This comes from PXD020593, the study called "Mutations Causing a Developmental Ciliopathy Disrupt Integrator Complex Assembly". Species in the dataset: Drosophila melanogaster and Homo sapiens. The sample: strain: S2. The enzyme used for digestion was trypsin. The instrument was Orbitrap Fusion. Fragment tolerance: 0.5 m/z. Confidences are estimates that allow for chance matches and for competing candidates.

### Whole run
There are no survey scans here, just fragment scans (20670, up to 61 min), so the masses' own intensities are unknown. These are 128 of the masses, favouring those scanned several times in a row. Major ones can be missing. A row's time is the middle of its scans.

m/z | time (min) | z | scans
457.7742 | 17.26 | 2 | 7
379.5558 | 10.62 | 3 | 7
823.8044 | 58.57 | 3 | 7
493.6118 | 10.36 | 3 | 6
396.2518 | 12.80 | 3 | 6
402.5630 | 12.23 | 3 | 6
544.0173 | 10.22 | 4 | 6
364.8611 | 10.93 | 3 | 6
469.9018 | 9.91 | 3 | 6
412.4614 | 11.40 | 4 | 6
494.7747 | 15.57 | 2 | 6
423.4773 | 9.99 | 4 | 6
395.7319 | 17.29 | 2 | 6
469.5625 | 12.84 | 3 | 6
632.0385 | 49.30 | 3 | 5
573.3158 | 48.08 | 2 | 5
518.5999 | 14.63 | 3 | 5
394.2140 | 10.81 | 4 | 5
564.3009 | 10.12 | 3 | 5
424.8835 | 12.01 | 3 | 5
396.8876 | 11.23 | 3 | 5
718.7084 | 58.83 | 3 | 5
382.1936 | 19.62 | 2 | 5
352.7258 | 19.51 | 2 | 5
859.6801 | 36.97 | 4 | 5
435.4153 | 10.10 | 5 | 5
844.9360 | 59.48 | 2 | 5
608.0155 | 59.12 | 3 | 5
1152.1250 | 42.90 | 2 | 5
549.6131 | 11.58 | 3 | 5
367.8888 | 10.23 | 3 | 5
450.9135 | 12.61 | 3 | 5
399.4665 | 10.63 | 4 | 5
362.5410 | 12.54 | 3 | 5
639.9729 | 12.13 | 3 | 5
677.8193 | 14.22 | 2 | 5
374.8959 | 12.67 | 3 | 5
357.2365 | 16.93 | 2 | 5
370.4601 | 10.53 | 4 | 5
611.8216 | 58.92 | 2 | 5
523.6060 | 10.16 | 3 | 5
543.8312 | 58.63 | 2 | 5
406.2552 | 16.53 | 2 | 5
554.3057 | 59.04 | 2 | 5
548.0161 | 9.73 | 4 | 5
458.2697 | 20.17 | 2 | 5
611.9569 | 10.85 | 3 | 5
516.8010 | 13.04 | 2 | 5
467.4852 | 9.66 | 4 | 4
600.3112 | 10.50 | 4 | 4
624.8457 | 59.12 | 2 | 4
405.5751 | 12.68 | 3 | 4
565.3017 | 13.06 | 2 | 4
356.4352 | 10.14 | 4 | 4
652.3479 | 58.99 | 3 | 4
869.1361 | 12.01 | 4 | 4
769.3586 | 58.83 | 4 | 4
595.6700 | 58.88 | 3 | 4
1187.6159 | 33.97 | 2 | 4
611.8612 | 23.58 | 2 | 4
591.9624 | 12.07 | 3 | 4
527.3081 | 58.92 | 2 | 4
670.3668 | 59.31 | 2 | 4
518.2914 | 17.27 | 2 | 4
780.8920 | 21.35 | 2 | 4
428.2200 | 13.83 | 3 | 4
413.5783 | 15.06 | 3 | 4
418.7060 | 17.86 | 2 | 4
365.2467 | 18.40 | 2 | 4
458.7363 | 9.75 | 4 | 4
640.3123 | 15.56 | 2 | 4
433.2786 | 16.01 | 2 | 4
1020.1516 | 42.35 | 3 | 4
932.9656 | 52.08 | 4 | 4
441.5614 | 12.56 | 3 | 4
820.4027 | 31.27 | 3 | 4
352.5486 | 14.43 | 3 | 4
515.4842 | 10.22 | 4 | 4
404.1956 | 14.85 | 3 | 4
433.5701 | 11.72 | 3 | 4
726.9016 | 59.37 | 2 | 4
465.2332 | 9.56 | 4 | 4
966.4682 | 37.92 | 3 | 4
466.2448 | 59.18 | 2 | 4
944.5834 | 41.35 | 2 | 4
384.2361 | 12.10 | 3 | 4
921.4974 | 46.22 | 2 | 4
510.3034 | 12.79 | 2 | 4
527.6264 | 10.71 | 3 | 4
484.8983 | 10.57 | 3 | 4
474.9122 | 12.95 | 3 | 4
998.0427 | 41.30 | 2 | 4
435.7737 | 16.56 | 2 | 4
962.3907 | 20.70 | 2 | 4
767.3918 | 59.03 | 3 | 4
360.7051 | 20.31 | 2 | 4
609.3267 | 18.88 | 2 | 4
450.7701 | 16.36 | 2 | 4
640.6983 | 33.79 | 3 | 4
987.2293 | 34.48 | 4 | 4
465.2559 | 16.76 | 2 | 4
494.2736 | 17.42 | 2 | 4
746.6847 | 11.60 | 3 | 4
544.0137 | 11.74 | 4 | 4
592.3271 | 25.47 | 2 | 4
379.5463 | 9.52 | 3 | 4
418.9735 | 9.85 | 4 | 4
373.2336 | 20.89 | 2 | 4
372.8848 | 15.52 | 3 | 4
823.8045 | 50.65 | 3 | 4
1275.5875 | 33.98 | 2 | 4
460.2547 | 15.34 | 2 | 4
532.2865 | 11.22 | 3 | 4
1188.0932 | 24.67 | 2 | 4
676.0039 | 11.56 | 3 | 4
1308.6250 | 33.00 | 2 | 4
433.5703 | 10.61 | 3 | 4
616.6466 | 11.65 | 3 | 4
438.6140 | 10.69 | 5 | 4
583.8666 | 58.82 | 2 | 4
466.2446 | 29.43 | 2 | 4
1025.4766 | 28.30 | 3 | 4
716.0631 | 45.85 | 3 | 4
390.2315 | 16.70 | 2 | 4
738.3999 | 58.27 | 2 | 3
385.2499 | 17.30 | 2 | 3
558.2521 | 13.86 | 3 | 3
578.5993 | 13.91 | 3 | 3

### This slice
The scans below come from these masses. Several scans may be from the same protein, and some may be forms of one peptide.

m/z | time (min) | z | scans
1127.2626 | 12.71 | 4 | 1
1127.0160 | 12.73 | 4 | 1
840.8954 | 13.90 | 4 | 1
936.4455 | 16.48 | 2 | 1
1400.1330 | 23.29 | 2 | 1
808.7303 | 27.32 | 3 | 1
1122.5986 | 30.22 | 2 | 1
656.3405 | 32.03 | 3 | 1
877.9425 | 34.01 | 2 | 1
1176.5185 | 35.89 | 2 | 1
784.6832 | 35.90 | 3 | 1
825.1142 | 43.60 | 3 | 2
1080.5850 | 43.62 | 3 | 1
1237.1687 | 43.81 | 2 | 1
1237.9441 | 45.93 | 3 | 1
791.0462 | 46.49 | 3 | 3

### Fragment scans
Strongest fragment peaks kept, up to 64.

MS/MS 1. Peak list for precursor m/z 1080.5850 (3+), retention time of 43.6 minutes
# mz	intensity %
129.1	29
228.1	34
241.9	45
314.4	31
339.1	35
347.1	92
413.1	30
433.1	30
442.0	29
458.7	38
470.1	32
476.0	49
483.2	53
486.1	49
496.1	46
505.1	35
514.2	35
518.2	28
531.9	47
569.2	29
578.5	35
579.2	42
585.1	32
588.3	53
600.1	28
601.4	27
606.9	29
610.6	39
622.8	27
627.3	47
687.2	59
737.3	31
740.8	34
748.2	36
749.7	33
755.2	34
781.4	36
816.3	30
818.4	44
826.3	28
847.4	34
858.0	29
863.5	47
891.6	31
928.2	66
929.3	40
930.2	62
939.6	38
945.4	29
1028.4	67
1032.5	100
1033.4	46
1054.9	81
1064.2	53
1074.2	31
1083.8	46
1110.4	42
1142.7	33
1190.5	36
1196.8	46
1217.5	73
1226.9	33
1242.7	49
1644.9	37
First choice: TLVEAIQVANANISATNAELSTVLEVLQAEK (90%)
Protein: Restin homolog (CLIP-190, Q9VJE5)
Annotation:
y3: 347.1
y9: 1028.4
y6: 687.2
y5: 588.3
b6: 627.3
b11: 1110.4
b15++: 748.2
b5: 514.2
b7: 755.2
b18++: 891.6
y7: 816.3
y1-H2O: 129.1
a8: 826.3

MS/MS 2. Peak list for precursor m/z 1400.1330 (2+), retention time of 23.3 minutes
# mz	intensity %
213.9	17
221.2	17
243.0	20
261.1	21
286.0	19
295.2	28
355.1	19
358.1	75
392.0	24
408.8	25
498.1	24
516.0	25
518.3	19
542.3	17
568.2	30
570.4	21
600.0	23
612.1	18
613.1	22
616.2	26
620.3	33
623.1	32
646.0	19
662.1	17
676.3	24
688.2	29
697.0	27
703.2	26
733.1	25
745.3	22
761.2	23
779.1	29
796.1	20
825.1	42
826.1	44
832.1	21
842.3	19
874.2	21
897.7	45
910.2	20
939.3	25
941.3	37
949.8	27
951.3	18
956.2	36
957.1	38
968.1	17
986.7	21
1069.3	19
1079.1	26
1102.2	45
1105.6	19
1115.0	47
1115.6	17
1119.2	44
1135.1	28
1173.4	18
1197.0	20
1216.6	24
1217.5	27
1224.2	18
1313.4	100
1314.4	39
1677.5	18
First choice: GGYGGGSGQGYNNFAVPPPNYQQMPNK (90%)
Protein: RNA-binding protein cabeza (caz, Q27294)
Annotation:
y11: 1313.4
y3: 358.1
y9: 1119.2
y11 isotope: 1314.4
b11: 941.3
b9-H2O: 703.2
b5: 392.0
y10: 1216.6
b10-NH3: 761.2
y6: 745.3
y2: 261.1
y2-H2O: 243.0

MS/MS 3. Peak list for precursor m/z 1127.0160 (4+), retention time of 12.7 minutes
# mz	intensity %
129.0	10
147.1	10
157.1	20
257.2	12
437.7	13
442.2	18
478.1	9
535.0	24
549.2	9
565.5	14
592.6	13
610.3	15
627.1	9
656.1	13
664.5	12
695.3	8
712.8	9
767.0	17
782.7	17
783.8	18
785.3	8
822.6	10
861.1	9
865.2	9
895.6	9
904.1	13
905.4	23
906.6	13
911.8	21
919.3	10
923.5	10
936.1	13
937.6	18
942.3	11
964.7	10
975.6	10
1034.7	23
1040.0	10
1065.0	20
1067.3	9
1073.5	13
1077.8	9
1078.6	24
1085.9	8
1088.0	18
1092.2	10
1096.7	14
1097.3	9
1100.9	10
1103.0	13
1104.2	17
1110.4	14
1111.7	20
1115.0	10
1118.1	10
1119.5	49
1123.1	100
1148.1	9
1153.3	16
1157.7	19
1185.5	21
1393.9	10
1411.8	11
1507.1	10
First choice: SPQEPQHHQLQQQQQQQQQHNQQQQQQNTYYDFNSK (90%)
Protein: Uncharacterized protein, isoform C (Dmel\CG17233, Q9VWA0)
Annotation:
b15++: 911.8
a2 or b3++: 157.1
b13++: 783.8
b4: 442.2
b18++: 1104.2
y5: 610.3
b11++: 656.1
y1: 147.1
b17++: 1040.0
y1-H2O: 129.0
y7-NH3: 919.3

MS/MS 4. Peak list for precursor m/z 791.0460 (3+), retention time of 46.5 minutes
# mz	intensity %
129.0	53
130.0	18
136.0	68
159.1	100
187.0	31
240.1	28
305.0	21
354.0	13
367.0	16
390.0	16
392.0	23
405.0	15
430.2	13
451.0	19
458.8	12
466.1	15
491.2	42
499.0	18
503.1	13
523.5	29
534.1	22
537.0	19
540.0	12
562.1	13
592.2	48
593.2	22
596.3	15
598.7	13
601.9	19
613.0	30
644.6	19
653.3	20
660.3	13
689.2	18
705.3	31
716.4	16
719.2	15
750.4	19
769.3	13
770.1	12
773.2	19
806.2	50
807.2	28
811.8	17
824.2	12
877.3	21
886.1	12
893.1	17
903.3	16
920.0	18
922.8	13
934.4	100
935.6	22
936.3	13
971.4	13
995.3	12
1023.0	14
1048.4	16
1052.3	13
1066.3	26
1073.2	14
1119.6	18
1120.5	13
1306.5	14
First choice: unknown

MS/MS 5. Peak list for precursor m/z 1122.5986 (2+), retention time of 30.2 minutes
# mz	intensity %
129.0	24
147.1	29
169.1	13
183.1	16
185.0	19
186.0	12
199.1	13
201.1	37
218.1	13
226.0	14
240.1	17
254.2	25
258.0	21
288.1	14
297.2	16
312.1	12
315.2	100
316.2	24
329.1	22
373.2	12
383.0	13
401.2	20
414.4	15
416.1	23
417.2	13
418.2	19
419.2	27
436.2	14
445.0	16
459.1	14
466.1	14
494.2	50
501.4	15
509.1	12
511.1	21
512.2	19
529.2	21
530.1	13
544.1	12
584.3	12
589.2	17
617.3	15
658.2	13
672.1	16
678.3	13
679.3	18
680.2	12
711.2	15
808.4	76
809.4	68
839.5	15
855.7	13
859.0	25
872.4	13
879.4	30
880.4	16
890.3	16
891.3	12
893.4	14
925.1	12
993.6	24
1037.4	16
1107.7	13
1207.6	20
First choice: LSAEQPTYFTLNAPPSLVPAK (99%)
Protein: LD10749p (Dmel\CG12659, Q9W3D4)
Annotation:
y3: 315.2
y8: 808.4
b2: 201.1
y9: 879.4
y1: 147.1
b3-H2O: 254.2
y10: 993.6
y1-H2O: 129.0
b5-H2O: 511.1
b5: 529.2
b4: 401.2
y12: 1207.6
b8: 890.3
b2-H2O: 183.1
y3-H2O: 297.2
b9: 1037.4
y9 isotope: 880.4
y7: 711.2
b8-H2O: 872.4
y2: 218.1
a4: 373.2

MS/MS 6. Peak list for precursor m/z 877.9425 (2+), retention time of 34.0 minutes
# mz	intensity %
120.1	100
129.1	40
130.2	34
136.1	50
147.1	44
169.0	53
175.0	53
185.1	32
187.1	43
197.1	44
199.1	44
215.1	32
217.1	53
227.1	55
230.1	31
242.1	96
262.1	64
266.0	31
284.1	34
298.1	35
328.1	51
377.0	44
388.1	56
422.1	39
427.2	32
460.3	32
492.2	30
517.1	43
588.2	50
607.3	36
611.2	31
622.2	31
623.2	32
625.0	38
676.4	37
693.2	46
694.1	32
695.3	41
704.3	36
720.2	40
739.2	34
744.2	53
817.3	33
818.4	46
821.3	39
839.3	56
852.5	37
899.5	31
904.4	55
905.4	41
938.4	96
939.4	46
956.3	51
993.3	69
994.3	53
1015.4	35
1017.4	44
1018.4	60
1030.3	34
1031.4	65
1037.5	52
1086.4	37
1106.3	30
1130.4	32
First choice: FNTFDIIC[+57.0215]GVAELQK (99%)
Protein: Ribosome quality control complex subunit NEMF homolog (Clbn, Q9VBX1)
Annotation:
b2: 262.1
y3: 388.1
y8: 904.4
y7: 744.2
y5: 588.2
y1: 147.1
y9: 1017.4
y4: 517.1
b5: 625.0
y11++: 623.2
y10: 1130.4
b4-H2O: 492.2

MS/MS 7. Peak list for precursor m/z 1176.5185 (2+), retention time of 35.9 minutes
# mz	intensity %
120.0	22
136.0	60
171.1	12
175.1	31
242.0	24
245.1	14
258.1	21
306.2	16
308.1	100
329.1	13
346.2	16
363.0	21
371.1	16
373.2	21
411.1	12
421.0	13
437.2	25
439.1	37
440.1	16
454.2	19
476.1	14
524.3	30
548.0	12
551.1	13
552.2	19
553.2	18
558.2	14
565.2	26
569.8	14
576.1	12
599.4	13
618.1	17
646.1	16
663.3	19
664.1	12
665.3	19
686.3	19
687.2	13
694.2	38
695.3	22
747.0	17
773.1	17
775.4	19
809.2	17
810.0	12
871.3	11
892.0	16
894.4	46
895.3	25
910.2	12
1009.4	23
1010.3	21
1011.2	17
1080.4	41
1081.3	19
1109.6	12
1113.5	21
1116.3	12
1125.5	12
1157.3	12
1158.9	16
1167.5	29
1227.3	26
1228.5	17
First choice: SGYMLQETSQFADSIEQMMR (99%)
Protein: Heat shock protein 83 (Gp93, Q9VAY2)
Annotation:
b3: 308.1
immonium Y: 136.0
y7: 894.4
y9: 1080.4
y5: 694.2
b4: 439.1
y1: 175.1
a5: 524.3
prec-H2O++: 1167.5
y4: 565.2
y7 isotope: 895.3
y3: 437.2
y8: 1009.4
immonium F: 120.0
y5 isotope: 695.3
b6-NH3: 663.3
b5: 552.2
y9 isotope: 1081.3
b7: 809.2
y2: 306.2
b4-H2O: 421.0
b10: 1125.5
a4: 411.1
b7 isotope: 810.0

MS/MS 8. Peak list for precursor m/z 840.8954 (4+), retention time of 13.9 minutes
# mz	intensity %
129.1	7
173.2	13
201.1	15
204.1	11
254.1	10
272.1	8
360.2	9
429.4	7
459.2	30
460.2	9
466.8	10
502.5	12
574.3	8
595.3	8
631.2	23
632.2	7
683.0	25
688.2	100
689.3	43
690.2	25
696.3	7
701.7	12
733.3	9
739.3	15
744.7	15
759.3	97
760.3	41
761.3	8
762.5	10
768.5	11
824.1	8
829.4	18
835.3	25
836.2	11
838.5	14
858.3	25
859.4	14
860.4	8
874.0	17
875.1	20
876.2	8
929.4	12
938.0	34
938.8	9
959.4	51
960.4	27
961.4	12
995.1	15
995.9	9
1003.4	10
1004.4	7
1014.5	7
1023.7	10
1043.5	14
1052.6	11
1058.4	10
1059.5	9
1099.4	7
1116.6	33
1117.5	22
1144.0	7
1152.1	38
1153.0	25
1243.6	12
First choice: KSASSTGANAGAGEDGKADAQNGGEAVTVAGGDVGGAR (99%)
Protein: LD30155p (lost, Q9VN21)
Annotation:
y8: 688.2
y9: 759.3
y11: 959.4
y8 isotope: 689.3
y9 isotope: 760.3
b26++: 1152.1
b21++: 938.0
b25++: 1116.6
y5: 459.2
y11 isotope: 960.4
y10: 858.3
y7: 631.2
b19-H2O++ or y28+++: 829.4
b20++: 874.0
b22++: 995.1
y10 isotope: 859.4
b19++: 838.5
b24+++: 701.7
b26+++: 768.5
y12: 1058.4
b23++: 1023.7
b11++: 466.8
b12: 1003.4
y4: 360.2
y5 isotope: 460.2
y12 isotope: 1059.5
y6: 574.3
b14++: 595.3
b23-H2O++: 1014.5
y7 isotope: 632.2
b12 isotope: 1004.4

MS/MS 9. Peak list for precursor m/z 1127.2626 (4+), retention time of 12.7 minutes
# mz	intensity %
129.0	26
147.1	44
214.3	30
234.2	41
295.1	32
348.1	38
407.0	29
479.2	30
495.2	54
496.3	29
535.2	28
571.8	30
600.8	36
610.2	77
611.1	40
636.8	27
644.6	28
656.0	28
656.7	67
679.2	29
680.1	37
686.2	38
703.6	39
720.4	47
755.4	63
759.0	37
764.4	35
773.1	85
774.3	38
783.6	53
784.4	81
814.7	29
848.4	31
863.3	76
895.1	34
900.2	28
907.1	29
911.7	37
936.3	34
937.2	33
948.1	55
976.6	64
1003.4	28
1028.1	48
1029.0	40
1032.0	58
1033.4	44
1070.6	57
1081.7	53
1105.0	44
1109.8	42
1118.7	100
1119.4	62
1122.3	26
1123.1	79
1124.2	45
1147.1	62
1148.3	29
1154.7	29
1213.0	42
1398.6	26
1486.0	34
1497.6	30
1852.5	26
First choice: SPQEPQHHQLQQ[+0.9840]QQQQQQQHNQQQQQQNTYYDFNSK (35%) / SPQEPQHHQLQ[+0.9840]QQQQQQQQHNQQQQQQNTYYDFNSK (20%) / SPQEPQHHQ[+0.9840]LQQQQQQQQQHNQQQQQQNTYYDFNSK (15%) / SPQEPQ[+0.9840]HHQLQQQQQQQQQHNQQQQQQNTYYDFNSK (15%) / another sequence or form (15%)
Positional isomers that this scan does not fully resolve.
Protein: Uncharacterized protein, isoform C (Dmel\CG17233, Q9VWA0), if the peptide is right
Annotation (best match):
y6: 773.1
b13++: 784.4
y5: 610.2
b21+++: 863.3
b16++: 976.6
b27+++: 1119.4
y4: 495.2
b12++: 720.4
b18++: 1105.0
y1: 147.1
y2: 234.2
y5 isotope: 611.1
y3: 348.1
y6 isotope: 774.3
y7: 936.3
y21+++: 895.1
b24++: 1486.0
b3-H2O: 295.1
b14++: 848.4
b11++: 656.0
b9++: 535.2
y33+++: 1398.6
y1-H2O: 129.0

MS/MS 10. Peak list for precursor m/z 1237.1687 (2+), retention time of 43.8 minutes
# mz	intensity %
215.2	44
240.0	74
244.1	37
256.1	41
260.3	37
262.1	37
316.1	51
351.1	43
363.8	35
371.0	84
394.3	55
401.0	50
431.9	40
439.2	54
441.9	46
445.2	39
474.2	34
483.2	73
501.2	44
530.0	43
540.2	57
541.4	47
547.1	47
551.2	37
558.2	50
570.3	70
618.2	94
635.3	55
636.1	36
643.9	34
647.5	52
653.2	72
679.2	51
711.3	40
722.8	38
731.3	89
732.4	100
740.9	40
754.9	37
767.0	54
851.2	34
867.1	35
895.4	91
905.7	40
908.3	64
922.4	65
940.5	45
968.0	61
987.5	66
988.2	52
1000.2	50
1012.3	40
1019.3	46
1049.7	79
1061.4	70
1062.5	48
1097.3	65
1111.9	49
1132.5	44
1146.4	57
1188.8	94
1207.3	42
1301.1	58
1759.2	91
First choice: TLTEILLETTNEEIAAIAGETLK (90%)
Protein: Uncharacterized protein, isoform B (CG18546, Q86B99)
Annotation:
y6: 618.2
y7: 731.3
b3: 316.1
b5: 558.2
y5: 547.1
b2: 215.2
b4: 445.2
y2: 260.3

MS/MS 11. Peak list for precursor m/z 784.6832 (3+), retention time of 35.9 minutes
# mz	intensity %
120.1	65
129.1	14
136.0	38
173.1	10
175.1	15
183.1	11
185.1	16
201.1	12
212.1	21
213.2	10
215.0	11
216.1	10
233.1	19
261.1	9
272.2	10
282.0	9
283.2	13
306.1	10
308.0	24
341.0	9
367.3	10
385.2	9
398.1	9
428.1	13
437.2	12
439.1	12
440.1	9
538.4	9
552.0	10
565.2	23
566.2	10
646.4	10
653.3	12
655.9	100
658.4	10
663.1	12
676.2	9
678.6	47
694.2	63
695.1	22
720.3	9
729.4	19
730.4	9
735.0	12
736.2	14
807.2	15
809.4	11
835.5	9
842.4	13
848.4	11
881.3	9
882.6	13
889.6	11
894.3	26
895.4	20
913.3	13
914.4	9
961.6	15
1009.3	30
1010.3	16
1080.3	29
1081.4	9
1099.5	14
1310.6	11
Same neutral mass as scan 7, in a different charge state and at about the same time. Recurring here: that scan's y1, y2, y3, y4, y5, y7, y8 and y9.
First choice: SGYMLQETSQFADSIEQMMR (99%)
Protein: Heat shock protein 83 (Gp93, Q9VAY2)
Annotation:
immonium F: 120.1
y5: 694.2
y11++: 678.6
immonium Y: 136.0
y8: 1009.3
y9: 1080.3
y7: 894.3
b3: 308.0
y4: 565.2
y5 isotope: 695.1
y8 isotope: 1010.3
y6: 807.2
y1: 175.1
y4++: 283.2
y3: 437.2
b4: 439.1
b6-NH3 or b12-H2O++: 663.1
b7: 809.4
y4 isotope: 566.2
b5: 552.0
y2: 306.1
y9 isotope: 1081.4

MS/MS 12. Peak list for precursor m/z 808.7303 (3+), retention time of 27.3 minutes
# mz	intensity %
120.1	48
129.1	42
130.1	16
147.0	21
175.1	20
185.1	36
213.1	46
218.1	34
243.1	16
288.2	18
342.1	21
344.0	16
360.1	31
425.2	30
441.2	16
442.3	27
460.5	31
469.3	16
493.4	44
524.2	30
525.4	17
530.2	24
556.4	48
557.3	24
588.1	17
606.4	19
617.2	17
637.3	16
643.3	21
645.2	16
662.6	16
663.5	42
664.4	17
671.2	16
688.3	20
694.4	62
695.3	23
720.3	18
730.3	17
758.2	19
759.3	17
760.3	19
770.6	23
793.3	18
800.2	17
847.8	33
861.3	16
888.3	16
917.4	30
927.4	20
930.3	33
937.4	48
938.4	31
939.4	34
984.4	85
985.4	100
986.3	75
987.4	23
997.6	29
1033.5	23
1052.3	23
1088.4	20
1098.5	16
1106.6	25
First choice: DPFADAIKGNDDDIQDGLVHIR (99%)
Protein: Eukaryotic translation initiation factor eIF1 (eIF1, Q9VZS3)
Annotation:
y6: 694.4
y8: 937.4
immonium F: 120.1
b2 or y3++: 213.1
a2: 185.1
y15++: 847.8
b3: 360.1
y8 isotope: 938.4
y3: 425.2
y4: 524.2
y18++: 997.6
y20++: 1106.6
y9-NH3 or y19++: 1033.5
y21+++: 770.6
y6 isotope: 695.3
b3-H2O: 342.1
y1: 175.1
y2: 288.2
b7: 730.3
b6: 617.2
y8++: 469.3
y5: 637.3

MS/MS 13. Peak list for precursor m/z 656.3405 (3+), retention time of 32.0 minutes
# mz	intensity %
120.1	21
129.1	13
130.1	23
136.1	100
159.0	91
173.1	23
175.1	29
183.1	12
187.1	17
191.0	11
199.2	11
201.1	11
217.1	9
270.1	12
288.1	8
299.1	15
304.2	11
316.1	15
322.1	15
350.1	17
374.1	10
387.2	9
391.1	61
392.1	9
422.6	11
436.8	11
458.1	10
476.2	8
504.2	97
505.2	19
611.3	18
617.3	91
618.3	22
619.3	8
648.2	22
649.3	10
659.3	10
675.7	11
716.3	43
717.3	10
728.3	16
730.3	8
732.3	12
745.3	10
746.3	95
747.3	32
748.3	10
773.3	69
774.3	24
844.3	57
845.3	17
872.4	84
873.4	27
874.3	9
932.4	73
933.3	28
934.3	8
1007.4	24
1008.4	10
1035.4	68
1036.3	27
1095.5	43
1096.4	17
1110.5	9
First choice: RLSFPN[+0.9840]GVYWELLSER (90%)
Protein: LD30155p (lost, Q9VN21)
Annotation:
immonium Y: 136.1
y4 or b4: 504.2
y6: 746.3
immonium W: 159.0
y5: 617.3
b8: 872.4
y7: 932.4
b7: 773.3
b9: 1035.4
y3: 391.1
y8: 1095.5
b6: 716.3
y6 isotope: 747.3
y1: 175.1
y7 isotope: 933.3
b8 isotope: 873.4
b9 isotope: 1036.3
b7 isotope: 774.3
y5 isotope: 618.3
immonium F: 120.1
b10++: 611.3
y8 isotope: 1096.4
y6-H2O: 728.3
a1: 129.1
b2: 270.1
y12++ or b12++: 732.3
b11++: 675.7
b8++: 436.8
y2: 304.2
a7: 745.3
y3-NH3 or y6++: 374.1
b6 isotope: 717.3
y3 isotope: 392.1
b7++: 387.2
a4: 476.2

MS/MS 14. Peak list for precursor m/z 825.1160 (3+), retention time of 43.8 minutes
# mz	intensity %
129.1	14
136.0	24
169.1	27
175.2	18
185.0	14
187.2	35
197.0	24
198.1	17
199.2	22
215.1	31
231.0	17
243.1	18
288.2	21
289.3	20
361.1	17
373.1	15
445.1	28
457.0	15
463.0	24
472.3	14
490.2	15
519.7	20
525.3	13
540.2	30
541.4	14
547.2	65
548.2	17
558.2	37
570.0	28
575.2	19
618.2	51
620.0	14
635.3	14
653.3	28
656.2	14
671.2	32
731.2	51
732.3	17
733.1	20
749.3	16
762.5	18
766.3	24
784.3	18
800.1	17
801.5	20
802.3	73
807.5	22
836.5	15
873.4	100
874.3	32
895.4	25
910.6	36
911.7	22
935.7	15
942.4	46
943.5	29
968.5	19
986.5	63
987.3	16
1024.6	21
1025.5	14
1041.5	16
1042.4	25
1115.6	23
The same neutral mass as scan 10, in a different charge state and at about the same time. Shared peaks include that scan's b2, b4, y5, y6 and y7.
First choice: TLTEILLETTNEEIAAIAGETLK (99%)
Protein: Uncharacterized protein, isoform B (CG18546, Q86B99)
Annotation:
y9: 873.4
y8: 802.3
y5: 547.2
y10: 986.5
y6: 618.2
y7: 731.2
b5 or y11++: 558.2
a2: 187.2
y9 isotope: 874.3
b6: 671.2
b2: 215.1
b5-H2O: 540.2
b4: 445.1
b6-H2O: 653.3
b2-H2O: 197.0
y11 or b10: 1115.6
y10-H2O: 968.5
b7 or y8-H2O: 784.3
y3: 361.1
y7 isotope: 732.3
y5 isotope: 548.2
y10 isotope: 987.3
b15++ or y16-H2O++: 836.5
y4: 490.2

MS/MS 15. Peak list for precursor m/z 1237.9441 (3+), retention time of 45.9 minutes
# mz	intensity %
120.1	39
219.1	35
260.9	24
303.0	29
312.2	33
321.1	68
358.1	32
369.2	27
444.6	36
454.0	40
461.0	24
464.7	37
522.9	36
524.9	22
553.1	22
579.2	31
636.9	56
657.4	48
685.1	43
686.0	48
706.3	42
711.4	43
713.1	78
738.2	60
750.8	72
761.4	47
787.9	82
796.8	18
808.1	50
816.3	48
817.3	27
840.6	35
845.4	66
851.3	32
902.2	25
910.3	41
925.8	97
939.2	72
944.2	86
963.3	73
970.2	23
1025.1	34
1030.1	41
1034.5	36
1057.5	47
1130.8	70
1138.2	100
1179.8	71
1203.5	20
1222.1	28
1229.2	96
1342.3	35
First choice: no reliable match

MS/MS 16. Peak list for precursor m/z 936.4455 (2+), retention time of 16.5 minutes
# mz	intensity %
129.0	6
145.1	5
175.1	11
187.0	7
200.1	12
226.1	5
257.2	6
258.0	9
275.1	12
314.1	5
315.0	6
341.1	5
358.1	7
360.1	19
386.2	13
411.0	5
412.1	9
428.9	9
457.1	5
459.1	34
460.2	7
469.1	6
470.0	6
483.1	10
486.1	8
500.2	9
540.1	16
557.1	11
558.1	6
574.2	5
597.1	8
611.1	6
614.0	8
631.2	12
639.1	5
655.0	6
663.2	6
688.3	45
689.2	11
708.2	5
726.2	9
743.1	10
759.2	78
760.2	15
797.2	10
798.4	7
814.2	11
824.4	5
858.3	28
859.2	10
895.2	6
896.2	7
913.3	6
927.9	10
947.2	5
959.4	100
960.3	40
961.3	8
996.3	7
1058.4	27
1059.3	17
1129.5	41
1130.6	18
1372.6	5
Relative to scan 8, the neutral mass is about 1488.68 Da lighter. Shared peaks include that scan's y5, y6, y7, y8, y9, y10, y11 and y12.
First choice: ADAQNGGEAVTVAGGDVGGAR (99%)
Protein: LD30155p (lost, Q9VN21)
Annotation:
y11: 959.4
y9: 759.2
y8: 688.3
y13: 1129.5
y11 isotope: 960.3
y5: 459.1
y10: 858.3
y12: 1058.4
y4: 360.1
y13 isotope: 1130.6
y12 isotope: 1059.3
b6-NH3: 540.1
y9 isotope: 760.2
b4: 386.2
y7: 631.2
b9: 814.2
y8 isotope: 689.2
b6: 557.1
y1: 175.1
b8: 743.1
b5-NH3: 483.1
b9-NH3: 797.2
y10 isotope: 859.2
b8-NH3: 726.2
b3: 258.0
b5: 500.2
b7: 614.0
b7-NH3: 597.1
b2: 187.0
a4: 358.1
y5 isotope: 460.2
b11-H2O: 996.3
b10-NH3: 896.2
b10-H2O: 895.2
b10: 913.3
y16: 1372.6
y6: 574.2

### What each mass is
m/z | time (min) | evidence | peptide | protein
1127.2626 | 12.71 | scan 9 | SPQEPQHHQLQQ[+0.9840]QQQQQQQHNQQQQQQNTYYDFNSK (only a guess) | Uncharacterized protein, isoform C (Q9VWA0), if the peptide is right
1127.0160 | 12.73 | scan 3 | SPQEPQHHQLQQQQQQQQQHNQQQQQQNTYYDFNSK | Uncharacterized protein, isoform C (Q9VWA0)
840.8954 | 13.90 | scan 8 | KSASSTGANAGAGEDGKADAQNGGEAVTVAGGDVGGAR | lost
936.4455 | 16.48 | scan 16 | ADAQNGGEAVTVAGGDVGGAR | lost
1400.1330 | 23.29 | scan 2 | GGYGGGSGQGYNNFAVPPPNYQQMPNK | caz
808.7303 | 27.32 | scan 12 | DPFADAIKGNDDDIQDGLVHIR | eIF1
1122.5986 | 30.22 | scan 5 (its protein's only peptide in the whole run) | LSAEQPTYFTLNAPPSLVPAK | LD10749p (Q9W3D4) (rests on one peptide)
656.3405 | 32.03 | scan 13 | RLSFPN[+0.9840]GVYWELLSER | lost
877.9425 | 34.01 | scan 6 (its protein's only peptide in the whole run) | FNTFDIIC[+57.0215]GVAELQK | Clbn (rests on one peptide)
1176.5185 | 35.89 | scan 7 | SGYMLQETSQFADSIEQMMR | Gp93
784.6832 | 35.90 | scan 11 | SGYMLQETSQFADSIEQMMR | Gp93
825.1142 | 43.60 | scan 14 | TLTEILLETTNEEIAAIAGETLK | Uncharacterized protein, isoform B (Q86B99)
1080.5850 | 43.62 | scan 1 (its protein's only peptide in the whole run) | TLVEAIQVANANISATNAELSTVLEVLQAEK | CLIP-190 (rests on one peptide)
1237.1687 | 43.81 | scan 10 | TLTEILLETTNEEIAAIAGETLK | Uncharacterized protein, isoform B (Q86B99)
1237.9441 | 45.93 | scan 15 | unknown | -
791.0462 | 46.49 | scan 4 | unknown | -

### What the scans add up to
- Scans 8, 13 and 16: 3 peptides of LD30155p (lost, Q9VN21). These scans cover residues 241-256 and 499-536 of its 545 residues.